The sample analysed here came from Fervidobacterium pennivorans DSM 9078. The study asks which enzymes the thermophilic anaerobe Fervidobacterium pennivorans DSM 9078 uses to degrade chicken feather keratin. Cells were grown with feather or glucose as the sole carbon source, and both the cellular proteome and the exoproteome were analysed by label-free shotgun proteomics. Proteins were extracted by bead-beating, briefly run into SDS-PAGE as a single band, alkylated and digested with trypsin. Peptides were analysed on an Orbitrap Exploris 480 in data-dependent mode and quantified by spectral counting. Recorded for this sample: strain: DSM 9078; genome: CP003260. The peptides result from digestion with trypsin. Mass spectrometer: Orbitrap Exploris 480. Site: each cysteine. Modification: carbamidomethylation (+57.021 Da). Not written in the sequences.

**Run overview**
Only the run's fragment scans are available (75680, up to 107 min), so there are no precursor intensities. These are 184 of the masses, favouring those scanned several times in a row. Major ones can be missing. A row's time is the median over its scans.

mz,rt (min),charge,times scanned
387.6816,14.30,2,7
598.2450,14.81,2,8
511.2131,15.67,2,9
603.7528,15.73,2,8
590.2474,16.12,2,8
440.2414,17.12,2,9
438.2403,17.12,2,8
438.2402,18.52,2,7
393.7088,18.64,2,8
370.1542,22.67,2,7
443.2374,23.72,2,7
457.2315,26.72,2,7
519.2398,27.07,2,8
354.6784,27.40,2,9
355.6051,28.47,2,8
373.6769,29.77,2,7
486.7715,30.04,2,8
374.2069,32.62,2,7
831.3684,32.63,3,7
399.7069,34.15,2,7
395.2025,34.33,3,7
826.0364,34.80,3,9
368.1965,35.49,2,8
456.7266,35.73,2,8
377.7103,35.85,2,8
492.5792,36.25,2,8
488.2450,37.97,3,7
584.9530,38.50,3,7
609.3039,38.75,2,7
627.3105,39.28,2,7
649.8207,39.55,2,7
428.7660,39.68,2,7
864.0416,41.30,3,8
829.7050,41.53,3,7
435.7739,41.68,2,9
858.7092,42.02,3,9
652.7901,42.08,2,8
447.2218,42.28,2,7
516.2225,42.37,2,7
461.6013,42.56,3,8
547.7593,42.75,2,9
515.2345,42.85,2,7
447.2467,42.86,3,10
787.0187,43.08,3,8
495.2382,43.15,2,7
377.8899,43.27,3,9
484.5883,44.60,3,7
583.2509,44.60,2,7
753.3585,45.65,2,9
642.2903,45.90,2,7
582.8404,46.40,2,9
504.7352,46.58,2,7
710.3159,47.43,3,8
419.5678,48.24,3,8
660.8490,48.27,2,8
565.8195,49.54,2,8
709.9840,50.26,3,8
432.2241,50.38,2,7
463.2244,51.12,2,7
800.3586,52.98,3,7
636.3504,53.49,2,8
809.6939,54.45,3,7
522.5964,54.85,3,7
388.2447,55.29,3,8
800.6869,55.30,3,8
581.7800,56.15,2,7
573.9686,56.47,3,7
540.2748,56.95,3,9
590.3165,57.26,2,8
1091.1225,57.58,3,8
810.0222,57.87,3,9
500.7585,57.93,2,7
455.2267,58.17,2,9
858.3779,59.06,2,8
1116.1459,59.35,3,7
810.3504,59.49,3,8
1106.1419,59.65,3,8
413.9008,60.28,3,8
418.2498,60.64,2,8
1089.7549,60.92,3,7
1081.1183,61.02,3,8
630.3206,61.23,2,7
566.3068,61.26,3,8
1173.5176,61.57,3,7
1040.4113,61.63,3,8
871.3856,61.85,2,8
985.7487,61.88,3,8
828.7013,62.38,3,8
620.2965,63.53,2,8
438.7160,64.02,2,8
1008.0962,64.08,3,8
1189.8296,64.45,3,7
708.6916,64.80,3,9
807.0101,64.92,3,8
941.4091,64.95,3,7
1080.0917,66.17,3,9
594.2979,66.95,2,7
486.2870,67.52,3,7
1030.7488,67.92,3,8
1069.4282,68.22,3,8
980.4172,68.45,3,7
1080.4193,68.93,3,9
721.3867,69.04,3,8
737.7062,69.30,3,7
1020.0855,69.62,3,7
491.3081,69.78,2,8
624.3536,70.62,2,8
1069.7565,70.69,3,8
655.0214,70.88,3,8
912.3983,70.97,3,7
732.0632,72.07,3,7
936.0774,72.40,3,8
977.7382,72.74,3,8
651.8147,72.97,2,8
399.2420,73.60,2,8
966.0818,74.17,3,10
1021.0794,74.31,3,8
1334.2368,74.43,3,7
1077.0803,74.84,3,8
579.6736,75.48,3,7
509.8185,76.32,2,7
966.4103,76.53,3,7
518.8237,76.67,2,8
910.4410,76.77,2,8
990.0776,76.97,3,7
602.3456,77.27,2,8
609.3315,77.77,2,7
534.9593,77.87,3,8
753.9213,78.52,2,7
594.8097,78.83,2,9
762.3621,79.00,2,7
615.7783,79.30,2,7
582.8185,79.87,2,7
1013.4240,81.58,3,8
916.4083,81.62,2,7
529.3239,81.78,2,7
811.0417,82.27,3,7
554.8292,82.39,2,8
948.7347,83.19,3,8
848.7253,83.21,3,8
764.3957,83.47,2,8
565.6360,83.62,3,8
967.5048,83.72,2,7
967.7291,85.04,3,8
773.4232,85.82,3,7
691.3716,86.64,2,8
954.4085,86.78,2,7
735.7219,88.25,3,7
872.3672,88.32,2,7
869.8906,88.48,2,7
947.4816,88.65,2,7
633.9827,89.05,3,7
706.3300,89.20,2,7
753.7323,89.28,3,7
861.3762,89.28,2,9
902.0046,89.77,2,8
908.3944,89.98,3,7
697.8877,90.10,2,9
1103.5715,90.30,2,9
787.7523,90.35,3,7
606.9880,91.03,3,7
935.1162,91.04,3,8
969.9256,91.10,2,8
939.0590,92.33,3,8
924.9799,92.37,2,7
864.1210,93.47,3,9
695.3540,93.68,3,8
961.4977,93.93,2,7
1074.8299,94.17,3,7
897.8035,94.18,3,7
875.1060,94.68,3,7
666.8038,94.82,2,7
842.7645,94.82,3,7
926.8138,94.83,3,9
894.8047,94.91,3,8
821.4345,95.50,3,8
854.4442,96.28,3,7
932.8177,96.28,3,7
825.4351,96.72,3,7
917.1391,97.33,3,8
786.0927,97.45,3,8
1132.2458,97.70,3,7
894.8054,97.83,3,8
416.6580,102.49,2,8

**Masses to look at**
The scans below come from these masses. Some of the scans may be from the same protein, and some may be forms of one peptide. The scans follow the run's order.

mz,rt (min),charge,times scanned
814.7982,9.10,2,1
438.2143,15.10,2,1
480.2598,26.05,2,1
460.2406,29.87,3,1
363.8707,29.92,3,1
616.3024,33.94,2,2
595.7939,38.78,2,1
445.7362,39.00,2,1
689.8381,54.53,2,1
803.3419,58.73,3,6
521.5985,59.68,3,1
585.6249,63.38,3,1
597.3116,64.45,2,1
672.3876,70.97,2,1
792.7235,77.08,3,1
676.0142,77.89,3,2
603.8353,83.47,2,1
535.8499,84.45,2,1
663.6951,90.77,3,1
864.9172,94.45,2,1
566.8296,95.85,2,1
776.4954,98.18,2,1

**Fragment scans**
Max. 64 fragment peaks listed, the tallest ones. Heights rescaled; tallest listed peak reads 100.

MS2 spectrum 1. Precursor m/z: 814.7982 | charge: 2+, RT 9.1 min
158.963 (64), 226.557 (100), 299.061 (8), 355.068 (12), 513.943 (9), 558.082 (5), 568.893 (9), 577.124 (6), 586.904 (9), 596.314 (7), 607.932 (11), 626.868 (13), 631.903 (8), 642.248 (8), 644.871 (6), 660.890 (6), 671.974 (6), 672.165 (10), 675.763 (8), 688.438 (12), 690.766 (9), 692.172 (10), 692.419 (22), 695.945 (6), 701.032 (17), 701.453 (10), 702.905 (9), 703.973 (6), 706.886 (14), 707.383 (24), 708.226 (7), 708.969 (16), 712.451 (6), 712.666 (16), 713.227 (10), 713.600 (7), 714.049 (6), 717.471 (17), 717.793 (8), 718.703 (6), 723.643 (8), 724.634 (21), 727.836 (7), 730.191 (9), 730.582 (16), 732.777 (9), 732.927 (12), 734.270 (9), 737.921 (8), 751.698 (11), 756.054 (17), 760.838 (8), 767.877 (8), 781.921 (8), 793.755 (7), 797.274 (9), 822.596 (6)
Fragment matches: nothing assigned
Sequence: unknown

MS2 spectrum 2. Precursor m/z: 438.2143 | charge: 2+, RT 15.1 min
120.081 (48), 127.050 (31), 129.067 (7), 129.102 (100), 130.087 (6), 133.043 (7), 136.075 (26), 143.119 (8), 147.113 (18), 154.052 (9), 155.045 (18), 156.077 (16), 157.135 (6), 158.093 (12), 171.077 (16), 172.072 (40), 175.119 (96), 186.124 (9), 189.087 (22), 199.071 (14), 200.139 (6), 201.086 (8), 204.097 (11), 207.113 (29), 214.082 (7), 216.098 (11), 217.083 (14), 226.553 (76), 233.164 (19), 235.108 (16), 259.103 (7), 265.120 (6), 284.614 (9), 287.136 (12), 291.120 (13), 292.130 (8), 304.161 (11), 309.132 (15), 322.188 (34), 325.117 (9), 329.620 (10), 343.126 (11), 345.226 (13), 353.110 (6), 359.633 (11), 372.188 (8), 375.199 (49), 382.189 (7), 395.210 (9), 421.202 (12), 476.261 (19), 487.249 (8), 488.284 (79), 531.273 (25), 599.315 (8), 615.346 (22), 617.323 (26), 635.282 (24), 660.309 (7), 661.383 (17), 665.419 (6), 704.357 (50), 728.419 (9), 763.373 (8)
Fragment matches: 175.119 y1, 304.161 y2, 375.199 y3, 488.284 y4, 617.323 y5, 704.357 y6, 172.072 b2, 259.103 b3, 158.093 y1-NH3, 287.136 y2-NH3, 599.315 y5-H2O, 155.045 b2-NH3
Sequence: GNSELAER
Match probability: 0.99
From: Response regulator with CheY-like receiver, AAA-type ATPase, and DNA-binding domains (Ferpe_1955, H9UER1)

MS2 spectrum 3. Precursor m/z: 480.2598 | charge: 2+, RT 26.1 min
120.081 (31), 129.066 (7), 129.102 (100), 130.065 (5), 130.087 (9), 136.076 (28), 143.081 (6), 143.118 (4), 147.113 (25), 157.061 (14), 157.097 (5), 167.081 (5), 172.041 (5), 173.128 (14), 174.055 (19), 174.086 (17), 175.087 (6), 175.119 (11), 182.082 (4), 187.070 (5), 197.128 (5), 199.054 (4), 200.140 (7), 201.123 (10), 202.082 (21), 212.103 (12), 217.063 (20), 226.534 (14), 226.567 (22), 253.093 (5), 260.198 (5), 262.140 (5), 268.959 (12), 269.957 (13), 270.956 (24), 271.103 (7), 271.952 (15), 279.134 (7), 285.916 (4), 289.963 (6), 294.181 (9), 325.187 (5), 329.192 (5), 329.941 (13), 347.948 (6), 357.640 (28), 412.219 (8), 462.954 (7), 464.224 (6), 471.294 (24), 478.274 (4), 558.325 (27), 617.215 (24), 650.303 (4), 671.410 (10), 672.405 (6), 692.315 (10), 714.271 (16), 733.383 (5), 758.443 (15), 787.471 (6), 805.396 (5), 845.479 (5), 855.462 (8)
Fragment matches: 147.113 y1, 260.198 y2, 471.294 y4, 558.325 y5, 671.410 y6, 758.443 y7, 845.479 y8, 202.082 b2, 129.102 y1-H2O, 130.087 y1-NH3, 271.103 b3-H2O, 174.086 a2, 325.187 internal PNL, 412.219 internal LSPN
Sequence: NSSLSPNLK
Match probability: 0.99
From: Tm0771-like C-terminal domain-containing protein (Ferpe_0211, H9UA19)

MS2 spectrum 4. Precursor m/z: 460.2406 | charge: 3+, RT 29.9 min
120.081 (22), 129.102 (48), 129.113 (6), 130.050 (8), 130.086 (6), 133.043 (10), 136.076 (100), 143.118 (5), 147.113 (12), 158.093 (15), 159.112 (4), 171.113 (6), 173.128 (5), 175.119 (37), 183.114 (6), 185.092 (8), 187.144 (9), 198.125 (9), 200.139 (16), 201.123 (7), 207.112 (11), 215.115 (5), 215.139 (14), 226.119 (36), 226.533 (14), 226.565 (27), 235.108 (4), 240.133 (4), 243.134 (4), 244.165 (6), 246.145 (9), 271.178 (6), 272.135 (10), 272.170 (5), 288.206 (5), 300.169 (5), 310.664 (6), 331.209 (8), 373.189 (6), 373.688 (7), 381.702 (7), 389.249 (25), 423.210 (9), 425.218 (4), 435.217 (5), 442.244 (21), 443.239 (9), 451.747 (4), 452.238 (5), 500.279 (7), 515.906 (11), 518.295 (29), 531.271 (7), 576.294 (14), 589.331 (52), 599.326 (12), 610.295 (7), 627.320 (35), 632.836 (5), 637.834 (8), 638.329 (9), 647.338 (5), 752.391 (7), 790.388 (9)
Fragment matches: 175.119 y1, 288.206 y2, 389.249 y3, 518.295 y4, 589.331 y5, 752.391 y6, 576.294 y9++, 632.836 y10++, 627.320 b5, 790.388 b6, 158.093 y1-NH3, 271.178 y2-NH3, 500.279 y4-H2O, 610.295 b5-NH3, 200.139 a2, 599.326 a5, 187.144 internal TL-CO, 207.112 internal YA-CO, 215.139 internal TL, 235.108 internal YA, 129.113 Imm-R, 136.076 Imm-Y
Sequence: NIRNEYAETLR
Match probability: 0.99
From: Endonuclease MutS2 (mutS2, H9UAQ2)

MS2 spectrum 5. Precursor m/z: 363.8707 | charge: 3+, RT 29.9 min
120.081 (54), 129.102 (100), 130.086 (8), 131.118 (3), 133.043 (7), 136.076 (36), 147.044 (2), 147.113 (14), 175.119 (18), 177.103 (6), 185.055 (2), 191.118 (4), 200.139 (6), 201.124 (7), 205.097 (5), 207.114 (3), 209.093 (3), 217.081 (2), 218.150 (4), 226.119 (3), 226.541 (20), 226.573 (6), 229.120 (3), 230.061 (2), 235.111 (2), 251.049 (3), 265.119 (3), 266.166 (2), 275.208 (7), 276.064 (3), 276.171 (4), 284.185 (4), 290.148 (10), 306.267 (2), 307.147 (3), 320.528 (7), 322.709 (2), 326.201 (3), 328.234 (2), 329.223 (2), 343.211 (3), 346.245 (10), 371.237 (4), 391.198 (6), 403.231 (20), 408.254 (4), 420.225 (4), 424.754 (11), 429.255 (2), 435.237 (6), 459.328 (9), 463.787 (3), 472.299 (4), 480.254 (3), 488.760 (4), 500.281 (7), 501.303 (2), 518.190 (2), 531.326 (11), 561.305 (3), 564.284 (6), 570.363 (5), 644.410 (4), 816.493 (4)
Fragment matches: 147.113 y1, 218.150 y2, 346.245 y3, 459.328 y4, 488.760 y8++, 518.190 b4, 129.102 y1-H2O, 130.086 y1-NH3, 200.139 y2-H2O, 201.124 y2-NH3, 328.234 y3-H2O, 329.223 y3-NH3, 133.043 Imm-C(cam)
Sequence: ICDEILKAK
Match probability: 0.90
From: Tm0771-like C-terminal domain-containing protein (Ferpe_0211, H9UA19)

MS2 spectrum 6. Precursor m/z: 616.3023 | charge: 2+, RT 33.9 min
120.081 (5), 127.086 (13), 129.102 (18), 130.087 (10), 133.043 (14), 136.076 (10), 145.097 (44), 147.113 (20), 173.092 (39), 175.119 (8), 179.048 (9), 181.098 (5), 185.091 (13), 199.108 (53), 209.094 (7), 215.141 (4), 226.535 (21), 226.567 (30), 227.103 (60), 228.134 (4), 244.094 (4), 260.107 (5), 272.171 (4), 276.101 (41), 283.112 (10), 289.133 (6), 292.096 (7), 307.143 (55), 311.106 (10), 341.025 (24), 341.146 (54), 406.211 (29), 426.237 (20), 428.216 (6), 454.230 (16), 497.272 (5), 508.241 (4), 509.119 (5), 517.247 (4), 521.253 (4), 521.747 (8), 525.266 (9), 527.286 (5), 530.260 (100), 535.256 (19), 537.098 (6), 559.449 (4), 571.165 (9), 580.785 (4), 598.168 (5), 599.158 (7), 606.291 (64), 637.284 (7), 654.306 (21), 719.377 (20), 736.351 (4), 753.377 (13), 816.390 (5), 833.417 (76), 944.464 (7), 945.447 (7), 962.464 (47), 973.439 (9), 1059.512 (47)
Fragment matches: 147.113 y1, 307.143 y2, 406.211 y3, 535.256 y4, 606.291 y5, 719.377 y6, 833.417 y7, 962.464 y8, 1059.512 y9, 530.260 y9++, 580.785 y10++, 173.092 b2, 129.102 y1-H2O, 130.087 y1-NH3, 289.133 y2-H2O, 517.247 y4-H2O, 816.390 y7-NH3, 521.253 y9-H2O++, 521.747 y9-NH3++, 145.097 a2, 181.098 internal TP-H2O, 199.108 internal TP, 209.094 internal PE-H2O, 227.103 internal PE, 228.134 internal NI, 244.094 internal EN, 260.107 internal VC, 341.146 internal PEN, 428.216 internal ENIA, 454.230 internal PENI, 525.266 internal PENIA, 654.306 internal PENIAE, 133.043 Imm-C(cam)
Sequence: ATPENIAEVCK
Match probability: 0.99
From: Response regulator with CheY-like receiver, AAA-type ATPase, and DNA-binding domains (Ferpe_1955, H9UER1)

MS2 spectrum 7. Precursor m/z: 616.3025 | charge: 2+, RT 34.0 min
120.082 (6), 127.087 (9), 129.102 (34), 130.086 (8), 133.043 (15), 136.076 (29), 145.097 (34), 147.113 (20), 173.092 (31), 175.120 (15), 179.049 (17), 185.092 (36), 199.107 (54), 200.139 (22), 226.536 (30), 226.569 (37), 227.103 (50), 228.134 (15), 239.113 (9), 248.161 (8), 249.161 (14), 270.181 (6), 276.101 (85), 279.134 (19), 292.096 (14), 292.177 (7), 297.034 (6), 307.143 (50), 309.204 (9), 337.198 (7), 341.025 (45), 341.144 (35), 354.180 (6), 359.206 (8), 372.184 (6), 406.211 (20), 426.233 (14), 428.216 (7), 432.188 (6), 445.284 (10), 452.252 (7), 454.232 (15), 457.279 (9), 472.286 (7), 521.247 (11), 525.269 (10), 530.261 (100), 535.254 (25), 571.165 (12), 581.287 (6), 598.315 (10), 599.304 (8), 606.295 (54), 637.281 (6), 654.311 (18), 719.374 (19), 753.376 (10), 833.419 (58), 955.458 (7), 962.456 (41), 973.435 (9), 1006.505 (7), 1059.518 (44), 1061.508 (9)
The same precursor as scan 6 and at about the same time. Shared peaks include that scan's y3, y4, y5, y6, y7, y8, y9 and y9++.
Fragment matches: 147.113 y1, 307.143 y2, 406.211 y3, 535.254 y4, 606.295 y5, 719.374 y6, 833.419 y7, 962.456 y8, 1059.518 y9, 530.261 y9++, 173.092 b2, 129.102 y1-H2O, 130.086 y1-NH3, 145.097 a2, 341.144 internal PEN, 428.216 internal ENIA, 454.232 internal PENI, 525.269 internal PENIA, 654.311 internal PENIAE, 133.043 Imm-C(cam)
Sequence: ATPENIAEVCK
Match probability: 0.99
From: Response regulator with CheY-like receiver, AAA-type ATPase, and DNA-binding domains (Ferpe_1955, H9UER1)

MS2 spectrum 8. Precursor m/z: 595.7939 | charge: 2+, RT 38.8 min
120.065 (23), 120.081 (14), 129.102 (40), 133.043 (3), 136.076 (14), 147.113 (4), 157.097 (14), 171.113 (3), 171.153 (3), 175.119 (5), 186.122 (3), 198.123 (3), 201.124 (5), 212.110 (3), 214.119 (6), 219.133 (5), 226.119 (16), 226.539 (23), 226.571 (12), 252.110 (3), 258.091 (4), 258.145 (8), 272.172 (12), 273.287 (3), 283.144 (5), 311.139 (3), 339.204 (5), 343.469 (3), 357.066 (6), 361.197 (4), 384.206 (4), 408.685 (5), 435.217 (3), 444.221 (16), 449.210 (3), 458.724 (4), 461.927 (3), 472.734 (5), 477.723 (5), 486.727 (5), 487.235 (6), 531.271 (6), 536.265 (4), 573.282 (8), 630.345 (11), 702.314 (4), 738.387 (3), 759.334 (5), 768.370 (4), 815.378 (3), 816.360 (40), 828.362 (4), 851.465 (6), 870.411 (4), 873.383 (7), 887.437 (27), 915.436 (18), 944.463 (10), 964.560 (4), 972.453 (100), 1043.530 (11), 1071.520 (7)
Fragment matches: 120.065 y1, 219.133 y2, 361.197 b3, 573.282 b5, 702.314 b6, 759.334 b7, 816.360 b8, 408.685 b8++, 915.436 b9, 972.453 b10, 486.727 b10++, 1071.520 b11, 536.265 b11++, 201.124 y2-H2O, 258.145 y3-H2O, 449.210 b9-H2O++, 477.723 b10-H2O++, 887.437 a9, 944.463 a10, 1043.530 a11, 129.102 internal GV-CO, 157.097 internal GV, 214.119 internal GGV, 120.081 Imm-F
Sequence: FGRPDEGGVGVT
Match probability: 0.99
From: Endonuclease MutS2 (mutS2, H9UAQ2)

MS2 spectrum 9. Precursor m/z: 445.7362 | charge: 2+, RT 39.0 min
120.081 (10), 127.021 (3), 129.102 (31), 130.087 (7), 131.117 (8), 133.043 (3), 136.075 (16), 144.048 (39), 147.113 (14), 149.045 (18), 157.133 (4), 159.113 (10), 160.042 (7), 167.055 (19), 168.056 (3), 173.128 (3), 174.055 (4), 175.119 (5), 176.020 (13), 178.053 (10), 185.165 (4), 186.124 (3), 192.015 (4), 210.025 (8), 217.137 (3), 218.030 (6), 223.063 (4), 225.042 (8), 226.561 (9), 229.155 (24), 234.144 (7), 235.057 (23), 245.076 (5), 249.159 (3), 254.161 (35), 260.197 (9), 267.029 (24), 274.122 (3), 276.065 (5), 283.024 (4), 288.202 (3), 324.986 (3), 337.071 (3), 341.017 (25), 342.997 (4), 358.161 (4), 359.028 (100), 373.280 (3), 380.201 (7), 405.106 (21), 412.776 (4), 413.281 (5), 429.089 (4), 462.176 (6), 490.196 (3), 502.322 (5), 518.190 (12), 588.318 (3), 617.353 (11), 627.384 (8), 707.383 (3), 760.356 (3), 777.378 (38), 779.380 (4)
Compared with scan 5, this peptide measures about 199.13 Da lighter. Recurring here: scan 5's b4 and y1. Moved by the same mass: that scan's y4 to 260.197 (y2 here).
Fragment matches: 147.113 y1, 260.197 y2, 373.280 y3, 502.322 y4, 617.353 y5, 777.378 y6, 274.122 b2, 518.190 b4, 129.102 y1-H2O, 130.087 y1-NH3, 760.356 y6-NH3, 490.196 a4, 133.043 Imm-C(cam)
Sequence: ICDEILK
Match probability: 0.85
From: Tm0771-like C-terminal domain-containing protein (Ferpe_0211, H9UA19)

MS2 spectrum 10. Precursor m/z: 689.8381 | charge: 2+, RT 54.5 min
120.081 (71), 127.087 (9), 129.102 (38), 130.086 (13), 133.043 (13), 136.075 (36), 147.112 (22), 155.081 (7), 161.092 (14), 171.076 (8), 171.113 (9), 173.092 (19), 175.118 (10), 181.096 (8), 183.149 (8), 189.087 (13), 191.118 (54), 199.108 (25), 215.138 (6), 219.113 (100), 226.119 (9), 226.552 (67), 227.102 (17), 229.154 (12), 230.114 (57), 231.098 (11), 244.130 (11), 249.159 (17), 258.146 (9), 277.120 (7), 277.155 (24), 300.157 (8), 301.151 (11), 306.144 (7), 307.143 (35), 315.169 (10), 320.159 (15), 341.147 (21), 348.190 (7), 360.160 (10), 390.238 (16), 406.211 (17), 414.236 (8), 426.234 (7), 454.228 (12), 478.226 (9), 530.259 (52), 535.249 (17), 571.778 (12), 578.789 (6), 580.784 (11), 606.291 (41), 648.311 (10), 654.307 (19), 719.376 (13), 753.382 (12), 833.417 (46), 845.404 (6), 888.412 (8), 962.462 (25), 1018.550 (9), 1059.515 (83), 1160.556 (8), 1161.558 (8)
Compared with scan 7, the neutral mass is about 147.07 Da heavier. Shared peaks include that scan's y3, y4, y5, y6, y7, y8, y9 and y9++. Moved by the same mass: that scan's b2 to 320.159 (b3 here).
Fragment matches: 147.112 y1, 307.143 y2, 406.211 y3, 535.249 y4, 606.291 y5, 719.376 y6, 833.417 y7, 962.462 y8, 1059.515 y9, 530.259 y9++, 1160.556 y10, 580.784 y10++, 219.113 b2, 320.159 b3, 129.102 y1-H2O, 130.086 y1-NH3, 571.778 y10-H2O++, 191.118 a2, 155.081 internal AT-H2O, 171.113 internal TP-CO, 173.092 internal AT, 181.096 internal TP-H2O, 199.108 internal TP, 227.102 internal PE, 300.157 internal AEV, 341.147 internal PEN, 454.228 internal PENI, 654.307 internal PENIAE, 120.081 Imm-F, 133.043 Imm-C(cam), 1161.558 y10 iso1
Sequence: FATPENIAEVCK
Match probability: 0.99
From: Response regulator with CheY-like receiver, AAA-type ATPase, and DNA-binding domains (Ferpe_1955, H9UER1)

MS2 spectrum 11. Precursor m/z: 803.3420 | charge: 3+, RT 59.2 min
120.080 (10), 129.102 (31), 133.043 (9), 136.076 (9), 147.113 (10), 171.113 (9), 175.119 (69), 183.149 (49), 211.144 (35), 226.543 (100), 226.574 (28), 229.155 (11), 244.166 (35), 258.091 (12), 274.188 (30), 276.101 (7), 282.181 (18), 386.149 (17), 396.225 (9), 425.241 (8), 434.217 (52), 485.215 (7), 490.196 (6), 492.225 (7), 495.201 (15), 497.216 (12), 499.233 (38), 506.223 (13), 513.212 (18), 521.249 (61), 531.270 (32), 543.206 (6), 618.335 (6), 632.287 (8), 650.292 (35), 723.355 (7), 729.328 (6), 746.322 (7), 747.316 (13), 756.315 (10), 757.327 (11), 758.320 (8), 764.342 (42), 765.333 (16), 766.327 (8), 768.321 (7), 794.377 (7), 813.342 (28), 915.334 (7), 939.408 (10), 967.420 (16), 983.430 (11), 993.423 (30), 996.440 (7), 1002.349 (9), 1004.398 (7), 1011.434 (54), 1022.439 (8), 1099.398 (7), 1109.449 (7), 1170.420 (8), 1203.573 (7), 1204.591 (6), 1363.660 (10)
Fragment matches: nothing assigned
Sequence: unidentified

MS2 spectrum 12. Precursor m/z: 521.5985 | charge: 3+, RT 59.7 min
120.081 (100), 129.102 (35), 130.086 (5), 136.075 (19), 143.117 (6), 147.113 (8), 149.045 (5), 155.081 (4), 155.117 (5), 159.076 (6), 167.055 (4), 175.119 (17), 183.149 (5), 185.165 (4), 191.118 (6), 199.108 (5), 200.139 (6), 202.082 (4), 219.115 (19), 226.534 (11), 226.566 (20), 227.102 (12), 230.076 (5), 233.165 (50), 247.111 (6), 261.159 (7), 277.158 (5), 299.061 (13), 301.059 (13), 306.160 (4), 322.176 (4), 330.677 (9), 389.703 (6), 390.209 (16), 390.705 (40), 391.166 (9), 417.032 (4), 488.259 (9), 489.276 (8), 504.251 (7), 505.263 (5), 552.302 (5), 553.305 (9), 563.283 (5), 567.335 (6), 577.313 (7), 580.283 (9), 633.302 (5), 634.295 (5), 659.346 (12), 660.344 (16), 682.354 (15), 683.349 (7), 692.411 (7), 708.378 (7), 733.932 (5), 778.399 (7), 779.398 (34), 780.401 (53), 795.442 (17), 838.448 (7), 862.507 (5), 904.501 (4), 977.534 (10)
Fragment matches: 175.119 y1, 692.411 y5, 862.507 y7, 977.534 y8, 489.276 y8++, 230.076 b2, 200.139 y3-NH3++, 202.082 a2, 120.081 Imm-F
Sequence: NDENLDGIEFIKR
Match probability: 0.60
From: Response regulator with CheY-like receiver, AAA-type ATPase, and DNA-binding domains (Ferpe_1955, H9UER1), if the peptide is right

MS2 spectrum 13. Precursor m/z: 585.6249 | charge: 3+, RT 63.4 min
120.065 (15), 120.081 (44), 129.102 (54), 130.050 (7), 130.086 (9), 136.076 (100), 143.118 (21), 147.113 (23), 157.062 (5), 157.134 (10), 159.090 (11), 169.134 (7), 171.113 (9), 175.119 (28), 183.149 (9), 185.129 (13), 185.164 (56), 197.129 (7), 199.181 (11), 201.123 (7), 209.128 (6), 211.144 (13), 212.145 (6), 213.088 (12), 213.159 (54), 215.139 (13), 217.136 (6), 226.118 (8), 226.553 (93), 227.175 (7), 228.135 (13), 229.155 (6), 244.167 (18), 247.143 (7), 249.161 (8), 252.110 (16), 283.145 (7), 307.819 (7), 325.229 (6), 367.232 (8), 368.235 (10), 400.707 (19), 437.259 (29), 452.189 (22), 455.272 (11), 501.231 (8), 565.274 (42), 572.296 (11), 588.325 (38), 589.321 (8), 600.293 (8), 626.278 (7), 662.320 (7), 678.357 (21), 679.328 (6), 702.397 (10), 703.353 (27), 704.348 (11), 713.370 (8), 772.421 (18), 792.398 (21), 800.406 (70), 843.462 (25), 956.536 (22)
Fragment matches: 175.119 y1, 588.325 y4, 703.353 y5, 800.406 y6, 400.707 y6++, 252.110 b2, 452.189 b4, 565.274 b5, 678.357 b6, 792.398 b7, 136.076 Imm-Y, 159.090 Imm-W
Sequence: NHAELINYPDWQVR
Match probability: 0.99
From: Transglycosylase SLT domain-containing protein (Ferpe_0317, H9UAB5)

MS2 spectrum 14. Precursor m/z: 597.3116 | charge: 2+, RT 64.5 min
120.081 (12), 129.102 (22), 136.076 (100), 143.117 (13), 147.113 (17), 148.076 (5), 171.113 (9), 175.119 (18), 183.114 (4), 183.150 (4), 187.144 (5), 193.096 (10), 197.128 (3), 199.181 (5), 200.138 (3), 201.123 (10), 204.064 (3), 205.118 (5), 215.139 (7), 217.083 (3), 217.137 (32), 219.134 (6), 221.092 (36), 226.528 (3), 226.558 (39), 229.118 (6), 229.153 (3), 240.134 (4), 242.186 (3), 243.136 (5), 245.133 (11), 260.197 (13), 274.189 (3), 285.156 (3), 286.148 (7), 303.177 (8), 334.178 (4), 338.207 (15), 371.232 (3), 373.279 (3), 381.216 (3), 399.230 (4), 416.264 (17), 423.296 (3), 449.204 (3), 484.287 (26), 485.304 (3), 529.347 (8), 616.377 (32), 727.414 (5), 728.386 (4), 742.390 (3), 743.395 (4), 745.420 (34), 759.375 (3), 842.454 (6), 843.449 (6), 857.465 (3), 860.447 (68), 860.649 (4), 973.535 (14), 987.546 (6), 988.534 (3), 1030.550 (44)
Fragment matches: 175.119 y1, 303.177 y2, 416.264 y3, 529.347 y4, 616.377 y5, 745.420 y6, 860.447 y7, 973.535 y8, 1030.550 y9, 221.092 b2, 334.178 b3, 449.204 b4, 286.148 y2-NH3, 399.230 y3-NH3, 727.414 y6-H2O, 728.386 y6-NH3, 193.096 a2, 143.117 internal GL-CO, 171.113 internal GL, 183.114 internal SI-H2O, 201.123 internal SI, 217.083 internal ES, 229.118 internal LD, 136.076 Imm-Y
Sequence: YGLDESILQR
Match probability: 0.99
From: Endonuclease MutS2 (mutS2, H9UAQ2)

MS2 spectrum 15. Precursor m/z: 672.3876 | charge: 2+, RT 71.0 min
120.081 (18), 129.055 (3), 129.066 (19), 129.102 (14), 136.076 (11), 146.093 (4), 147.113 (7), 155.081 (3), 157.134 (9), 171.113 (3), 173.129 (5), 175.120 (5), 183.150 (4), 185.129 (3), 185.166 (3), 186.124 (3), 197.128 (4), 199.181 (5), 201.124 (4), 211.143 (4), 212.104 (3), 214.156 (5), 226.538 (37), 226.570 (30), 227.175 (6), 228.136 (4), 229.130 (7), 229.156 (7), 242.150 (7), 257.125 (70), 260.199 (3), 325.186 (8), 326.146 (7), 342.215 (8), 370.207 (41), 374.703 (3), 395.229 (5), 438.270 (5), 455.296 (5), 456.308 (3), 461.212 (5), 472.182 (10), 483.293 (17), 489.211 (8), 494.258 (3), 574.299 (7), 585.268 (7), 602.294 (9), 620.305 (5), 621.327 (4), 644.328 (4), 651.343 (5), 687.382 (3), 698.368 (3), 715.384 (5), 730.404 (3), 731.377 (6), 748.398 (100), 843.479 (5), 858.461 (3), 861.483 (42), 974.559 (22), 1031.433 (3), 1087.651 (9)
Fragment matches: 147.113 y1, 260.199 y2, 651.343 y6, 748.398 y7, 374.703 y7++, 861.483 y8, 974.559 y9, 1087.651 y10, 129.066 b2, 257.125 b3, 370.207 b4, 483.293 b5, 129.102 y1-H2O, 731.377 y7-NH3, 229.130 a3, 342.215 a4, 455.296 a5, 155.081 internal PG, 183.150 internal IP-CO, 199.181 internal II-CO, 211.143 internal IP, 212.104 internal PGG, 214.156 internal QI-CO, 227.175 internal II, 242.150 internal QI, 325.186 internal IPGG, 326.146 internal PGGN, 489.211 internal PGGNY, 602.294 internal PGGNYL, 136.076 Imm-Y
Sequence: GAQIIIPGGNYLK
Match probability: 0.99
From: Endonuclease MutS2 (mutS2, H9UAQ2)

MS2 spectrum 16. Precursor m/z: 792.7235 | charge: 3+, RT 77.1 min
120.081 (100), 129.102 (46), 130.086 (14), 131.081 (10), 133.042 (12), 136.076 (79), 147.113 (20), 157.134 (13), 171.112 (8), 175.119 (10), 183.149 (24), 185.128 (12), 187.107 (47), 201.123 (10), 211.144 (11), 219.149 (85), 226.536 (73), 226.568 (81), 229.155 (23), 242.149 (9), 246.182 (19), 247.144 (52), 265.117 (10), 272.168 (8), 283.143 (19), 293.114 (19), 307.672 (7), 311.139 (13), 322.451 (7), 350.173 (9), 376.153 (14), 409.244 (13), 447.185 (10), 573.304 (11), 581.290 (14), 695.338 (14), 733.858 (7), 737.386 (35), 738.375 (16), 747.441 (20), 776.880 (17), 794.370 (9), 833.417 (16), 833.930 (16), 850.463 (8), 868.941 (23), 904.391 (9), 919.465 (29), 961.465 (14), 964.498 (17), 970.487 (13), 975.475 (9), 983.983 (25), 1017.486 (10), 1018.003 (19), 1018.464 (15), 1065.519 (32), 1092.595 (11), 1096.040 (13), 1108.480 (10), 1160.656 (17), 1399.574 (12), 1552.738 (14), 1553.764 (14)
Fragment matches: 147.113 y1, 246.182 y2, 409.244 y3, 581.290 y5, 737.386 y7, 850.463 y8, 964.498 y9, 1092.595 y10, 1552.738 y14, 776.880 y14++, 833.417 y15++, 868.941 y16++, 919.465 y17++, 983.983 y18++, 1065.519 y19++, 247.144 b2, 129.102 y1-H2O, 130.086 y1-NH3, 229.155 y2-NH3, 975.475 b18-H2O++, 219.149 a2, 157.134 internal AL-CO, 171.112 internal IG, 185.128 internal AL, 201.123 internal LS, 265.117 internal YE-CO, 283.143 internal FY-CO, 293.114 internal YE, 311.139 internal FY, 120.081 Imm-F, 136.076 Imm-Y
Sequence: VFYETALSDEEKNIGVGDYVK
Match probability: 0.99
From: Endonuclease MutS2 (mutS2, H9UAQ2)

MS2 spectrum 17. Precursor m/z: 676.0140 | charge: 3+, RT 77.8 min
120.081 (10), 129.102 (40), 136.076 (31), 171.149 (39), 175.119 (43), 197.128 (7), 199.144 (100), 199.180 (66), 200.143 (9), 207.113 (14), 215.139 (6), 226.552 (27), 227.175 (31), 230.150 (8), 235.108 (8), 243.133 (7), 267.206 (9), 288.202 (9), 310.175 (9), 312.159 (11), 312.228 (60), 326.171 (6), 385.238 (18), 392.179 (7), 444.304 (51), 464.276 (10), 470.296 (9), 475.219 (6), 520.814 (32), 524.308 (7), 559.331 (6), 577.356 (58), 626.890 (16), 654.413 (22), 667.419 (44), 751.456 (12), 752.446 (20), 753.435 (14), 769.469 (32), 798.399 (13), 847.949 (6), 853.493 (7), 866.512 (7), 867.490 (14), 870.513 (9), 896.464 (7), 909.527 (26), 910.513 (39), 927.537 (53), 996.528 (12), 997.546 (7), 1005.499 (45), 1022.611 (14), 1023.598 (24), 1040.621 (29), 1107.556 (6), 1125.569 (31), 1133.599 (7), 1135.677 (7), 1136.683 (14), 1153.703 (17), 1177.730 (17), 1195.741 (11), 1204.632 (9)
Fragment matches: 175.119 y1, 288.202 y2, 1005.499 y8, 1133.599 y9, 1204.632 y10, 798.399 y13++, 847.949 y14++, 896.464 y15++, 235.108 b2, 207.113 a2, 120.081 Imm-F, 136.076 Imm-Y
Sequence: YAPVDYLAKPFTQDELR
Match probability: 0.90
From: Response regulator with CheY-like receiver, AAA-type ATPase, and DNA-binding domains (Ferpe_1955, H9UER1)

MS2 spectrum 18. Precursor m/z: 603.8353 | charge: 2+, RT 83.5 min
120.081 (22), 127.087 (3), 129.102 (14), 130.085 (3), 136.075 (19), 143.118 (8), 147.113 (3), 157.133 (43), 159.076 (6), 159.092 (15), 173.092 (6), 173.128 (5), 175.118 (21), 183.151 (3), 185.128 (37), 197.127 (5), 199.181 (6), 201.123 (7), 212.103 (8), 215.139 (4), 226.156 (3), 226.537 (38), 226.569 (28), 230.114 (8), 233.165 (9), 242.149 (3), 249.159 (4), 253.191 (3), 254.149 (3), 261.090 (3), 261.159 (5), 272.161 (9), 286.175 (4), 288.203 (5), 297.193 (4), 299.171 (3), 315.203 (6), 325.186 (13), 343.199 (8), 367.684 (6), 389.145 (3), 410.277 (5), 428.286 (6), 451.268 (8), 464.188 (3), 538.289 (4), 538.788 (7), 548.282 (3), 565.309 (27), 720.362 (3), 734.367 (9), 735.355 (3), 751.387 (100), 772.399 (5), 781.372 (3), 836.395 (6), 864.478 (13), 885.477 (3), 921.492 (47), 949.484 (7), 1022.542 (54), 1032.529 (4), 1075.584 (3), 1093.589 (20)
Fragment matches: 175.118 y1, 288.203 y2, 451.268 y3, 565.309 y4, 751.387 y5, 864.478 y6, 921.492 y7, 1022.542 y8, 1093.589 y9, 185.128 b2, 286.175 b3, 343.199 b4, 548.282 y4-NH3, 734.367 y5-NH3, 367.684 y5-NH3++, 1075.584 y9-H2O, 538.289 y9-H2O++, 538.788 y9-NH3++, 325.186 b4-H2O, 157.133 a2, 315.203 a4, 159.076 internal TG, 173.092 internal AT, 212.103 internal ATG-H2O, 230.114 internal ATG, 254.149 internal TGI-H2O, 272.161 internal TGI, 136.075 Imm-Y, 159.092 Imm-W
Sequence: LATGIWNYLR
Match probability: 0.99
From: Endonuclease MutS2 (mutS2, H9UAQ2)

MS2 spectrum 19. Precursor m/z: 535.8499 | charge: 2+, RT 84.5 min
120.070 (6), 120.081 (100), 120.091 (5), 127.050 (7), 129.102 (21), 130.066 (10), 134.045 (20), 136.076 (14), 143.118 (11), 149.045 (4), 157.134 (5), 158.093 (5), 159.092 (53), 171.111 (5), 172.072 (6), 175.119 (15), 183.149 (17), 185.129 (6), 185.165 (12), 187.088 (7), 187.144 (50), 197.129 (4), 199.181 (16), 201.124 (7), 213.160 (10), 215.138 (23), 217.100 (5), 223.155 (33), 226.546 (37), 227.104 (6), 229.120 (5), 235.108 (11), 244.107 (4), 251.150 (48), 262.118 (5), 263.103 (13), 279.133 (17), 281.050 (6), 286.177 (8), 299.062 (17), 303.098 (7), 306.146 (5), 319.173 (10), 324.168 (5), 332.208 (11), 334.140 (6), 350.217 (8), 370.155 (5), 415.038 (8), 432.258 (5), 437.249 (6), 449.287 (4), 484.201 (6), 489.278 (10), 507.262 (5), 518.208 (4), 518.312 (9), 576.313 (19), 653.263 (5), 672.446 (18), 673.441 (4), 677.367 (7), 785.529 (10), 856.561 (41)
Fragment matches: 175.119 y1, 672.446 y6, 785.529 y7, 856.561 y8, 215.138 b2, 286.177 b3, 158.093 y1-NH3, 197.129 b2-H2O, 187.144 a2
Sequence: TIALSIILAR
Match probability: 0.90
From: Endonuclease MutS2 (mutS2, H9UAQ2)

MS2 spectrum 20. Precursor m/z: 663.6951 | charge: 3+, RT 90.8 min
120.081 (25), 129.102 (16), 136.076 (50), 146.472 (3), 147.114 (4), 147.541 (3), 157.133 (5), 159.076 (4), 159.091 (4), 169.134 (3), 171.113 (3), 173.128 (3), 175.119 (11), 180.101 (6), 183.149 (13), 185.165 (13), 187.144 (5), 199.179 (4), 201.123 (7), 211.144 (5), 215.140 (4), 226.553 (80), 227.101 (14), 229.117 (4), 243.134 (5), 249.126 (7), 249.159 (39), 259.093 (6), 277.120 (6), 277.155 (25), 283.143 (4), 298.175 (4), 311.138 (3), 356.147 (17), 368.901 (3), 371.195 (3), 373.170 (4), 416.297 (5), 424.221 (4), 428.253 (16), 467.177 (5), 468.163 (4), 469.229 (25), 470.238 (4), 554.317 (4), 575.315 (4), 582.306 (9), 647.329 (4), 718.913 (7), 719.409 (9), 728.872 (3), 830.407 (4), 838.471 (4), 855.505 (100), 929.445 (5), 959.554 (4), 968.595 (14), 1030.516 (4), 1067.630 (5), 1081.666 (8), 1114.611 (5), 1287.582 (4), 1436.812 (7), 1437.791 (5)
Fragment matches: 175.119 y1, 416.297 y3, 855.505 y7, 428.253 y7++, 968.595 y8, 1081.666 y9, 1436.812 y12, 718.913 y12++, 277.155 b2, 424.221 b3, 838.471 y7-NH3, 249.159 a2, 183.149 internal IP-CO, 211.144 internal IP, 215.140 internal EL-CO, 227.101 internal EP, 243.134 internal EL, 249.126 internal FE-CO, 259.093 internal EE, 277.120 internal FE, 283.143 internal YF-CO, 311.138 internal YF, 356.147 internal EPE, 469.229 internal PEEL, 120.081 Imm-F, 136.076 Imm-Y, 719.409 y12++ iso1
Sequence: LYFEPEELIPLNDKLR
Match probability: 0.99
From: Endonuclease MutS2 (mutS2, H9UAQ2)

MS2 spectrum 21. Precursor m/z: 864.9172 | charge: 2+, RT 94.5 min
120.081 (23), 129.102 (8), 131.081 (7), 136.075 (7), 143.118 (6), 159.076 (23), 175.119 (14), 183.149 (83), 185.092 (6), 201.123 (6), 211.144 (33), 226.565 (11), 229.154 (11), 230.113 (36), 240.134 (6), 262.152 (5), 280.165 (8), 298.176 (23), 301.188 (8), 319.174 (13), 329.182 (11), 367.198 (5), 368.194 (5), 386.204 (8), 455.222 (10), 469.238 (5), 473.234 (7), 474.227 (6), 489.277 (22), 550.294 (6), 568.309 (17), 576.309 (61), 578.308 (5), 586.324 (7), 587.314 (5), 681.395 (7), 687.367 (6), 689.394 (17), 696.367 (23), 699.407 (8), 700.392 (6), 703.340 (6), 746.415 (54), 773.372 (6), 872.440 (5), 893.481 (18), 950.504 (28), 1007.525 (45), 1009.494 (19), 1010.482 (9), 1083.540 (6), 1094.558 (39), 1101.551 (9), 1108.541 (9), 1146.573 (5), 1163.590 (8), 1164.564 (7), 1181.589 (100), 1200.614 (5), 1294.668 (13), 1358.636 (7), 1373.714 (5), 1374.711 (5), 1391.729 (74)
Fragment matches: 175.119 y1, 1009.494 y8, 1108.541 y9, 1358.636 y11, 703.340 b6-NH3, 773.372 b7-H2O, 230.113 a2, 120.081 Imm-F, 136.075 Imm-Y
Sequence: QELSYVAELCDFVR
Match probability: 0.40
From: Endonuclease MutS2 (mutS2, H9UAQ2), if the peptide is right

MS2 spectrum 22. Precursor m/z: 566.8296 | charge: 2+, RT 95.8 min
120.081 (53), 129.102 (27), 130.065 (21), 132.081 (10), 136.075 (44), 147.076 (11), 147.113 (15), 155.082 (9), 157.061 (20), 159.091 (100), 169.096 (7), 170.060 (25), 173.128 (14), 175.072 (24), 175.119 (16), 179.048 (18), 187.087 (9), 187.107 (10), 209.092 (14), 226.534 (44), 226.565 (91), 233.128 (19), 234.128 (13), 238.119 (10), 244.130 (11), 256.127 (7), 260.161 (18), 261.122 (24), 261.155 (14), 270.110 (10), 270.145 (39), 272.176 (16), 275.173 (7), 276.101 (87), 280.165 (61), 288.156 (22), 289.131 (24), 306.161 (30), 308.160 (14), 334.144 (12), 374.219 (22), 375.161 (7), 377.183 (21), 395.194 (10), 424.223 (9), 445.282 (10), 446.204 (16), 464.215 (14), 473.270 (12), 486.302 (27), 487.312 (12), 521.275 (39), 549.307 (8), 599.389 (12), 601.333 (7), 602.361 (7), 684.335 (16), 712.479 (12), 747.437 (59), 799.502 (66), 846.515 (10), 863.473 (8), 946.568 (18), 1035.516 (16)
Fragment matches: 175.119 y1, 486.302 y4, 599.389 y5, 712.479 y6, 799.502 y7, 946.568 y8, 306.161 a2, 120.081 Imm-F, 159.091 Imm-W
Sequence: WFSLLPTIR
Match probability: 0.99
From: Tm0771-like C-terminal domain-containing protein (Ferpe_0211, H9UA19)

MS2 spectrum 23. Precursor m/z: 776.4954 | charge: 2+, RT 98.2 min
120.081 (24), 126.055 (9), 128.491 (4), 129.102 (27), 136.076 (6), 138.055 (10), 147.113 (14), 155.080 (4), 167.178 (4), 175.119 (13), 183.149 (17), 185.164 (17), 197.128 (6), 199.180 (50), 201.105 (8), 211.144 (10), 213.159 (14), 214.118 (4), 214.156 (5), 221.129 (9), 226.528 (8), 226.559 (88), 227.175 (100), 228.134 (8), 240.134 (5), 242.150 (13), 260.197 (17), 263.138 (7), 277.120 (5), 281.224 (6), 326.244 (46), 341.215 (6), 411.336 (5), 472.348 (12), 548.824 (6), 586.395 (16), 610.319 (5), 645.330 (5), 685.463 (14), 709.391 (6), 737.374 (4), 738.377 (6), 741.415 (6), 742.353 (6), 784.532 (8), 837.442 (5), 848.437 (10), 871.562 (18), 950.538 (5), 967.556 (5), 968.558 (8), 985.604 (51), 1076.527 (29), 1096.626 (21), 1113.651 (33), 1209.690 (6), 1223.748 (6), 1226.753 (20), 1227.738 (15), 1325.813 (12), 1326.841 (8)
Fragment matches: 147.113 y1, 260.197 y2, 472.348 y4, 586.395 y5, 685.463 y6, 784.532 y7, 871.562 y8, 985.604 y9, 1113.651 y10, 1226.753 y11, 1325.813 y12, 227.175 b2, 326.244 b3, 129.102 y1-H2O, 1096.626 y10-NH3, 548.824 y10-NH3++, 199.180 a2, 185.164 internal LV-CO, 213.159 internal LV, 214.118 internal VN, 214.156 internal LQ-CO, 228.134 internal NL, 242.150 internal LQ
Sequence: LLVLQNSVVNLVLK
Match probability: 0.99
From: Endonuclease MutS2 (mutS2, H9UAQ2)

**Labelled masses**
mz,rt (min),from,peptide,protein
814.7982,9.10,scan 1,unknown,-
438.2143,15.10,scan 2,GNSELAER,"Response regulator with CheY-like receiver, AAA-type ATPase, and DNA-binding domains (H9UER1)"
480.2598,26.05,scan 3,NSSLSPNLK,Tm0771-like C-terminal domain-containing protein (H9UA19)
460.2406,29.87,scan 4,NIRNEYAETLR,mutS2
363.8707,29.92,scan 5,ICDEILKAK,Tm0771-like C-terminal domain-containing protein (H9UA19)
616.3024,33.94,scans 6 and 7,ATPENIAEVCK,"Response regulator with CheY-like receiver, AAA-type ATPase, and DNA-binding domains (H9UER1)"
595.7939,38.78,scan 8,FGRPDEGGVGVT,mutS2
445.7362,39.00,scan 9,ICDEILK,Tm0771-like C-terminal domain-containing protein (H9UA19)
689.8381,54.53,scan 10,FATPENIAEVCK,"Response regulator with CheY-like receiver, AAA-type ATPase, and DNA-binding domains (H9UER1)"
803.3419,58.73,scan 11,unknown,-
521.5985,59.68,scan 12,NDENLDGIEFIKR (uncertain),"Response regulator with CheY-like receiver, AAA-type ATPase, and DNA-binding domains (H9UER1), if the peptide is right"
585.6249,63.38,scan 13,NHAELINYPDWQVR,Transglycosylase SLT domain-containing protein (H9UAB5)
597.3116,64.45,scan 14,YGLDESILQR,mutS2
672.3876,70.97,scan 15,GAQIIIPGGNYLK,mutS2
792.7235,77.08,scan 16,VFYETALSDEEKNIGVGDYVK,mutS2
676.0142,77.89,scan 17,YAPVDYLAKPFTQDELR,"Response regulator with CheY-like receiver, AAA-type ATPase, and DNA-binding domains (H9UER1)"
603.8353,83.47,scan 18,LATGIWNYLR,mutS2
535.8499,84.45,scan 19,TIALSIILAR,mutS2
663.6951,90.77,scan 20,LYFEPEELIPLNDKLR,mutS2
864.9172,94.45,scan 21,QELSYVAELCDFVR (only a guess),"mutS2, if the peptide is right"
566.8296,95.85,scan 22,WFSLLPTIR,Tm0771-like C-terminal domain-containing protein (H9UA19)
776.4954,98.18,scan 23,LLVLQNSVVNLVLK,mutS2

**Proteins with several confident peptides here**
- Scans 2, 6, 7, 10 and 17: 4 peptides of Response regulator with CheY-like receiver, AAA-type ATPase, and DNA-binding domains (Ferpe_1955, H9UER1). These scans cover residues 86-114 and 179-186 of its 210 residues. Scan 12 may belong here too.
- Scans 3, 5, 9 and 22: 4 peptides of Tm0771-like C-terminal domain-containing protein (Ferpe_0211, H9UA19). These scans cover residues 114-122, 234-242 and 248-256 of its 278 residues.
- Scans 4, 8, 14, 15, 16, 18, 19, 20 and 23: 9 peptides of Endonuclease MutS2 (mutS2, H9UAQ2). These scans cover residues 133-146, 177-187, 242-257, 309-321, 365-374, 515-524, 643-663, 777-786 and 796-807 of its 811 residues. Scan 21 may belong here too.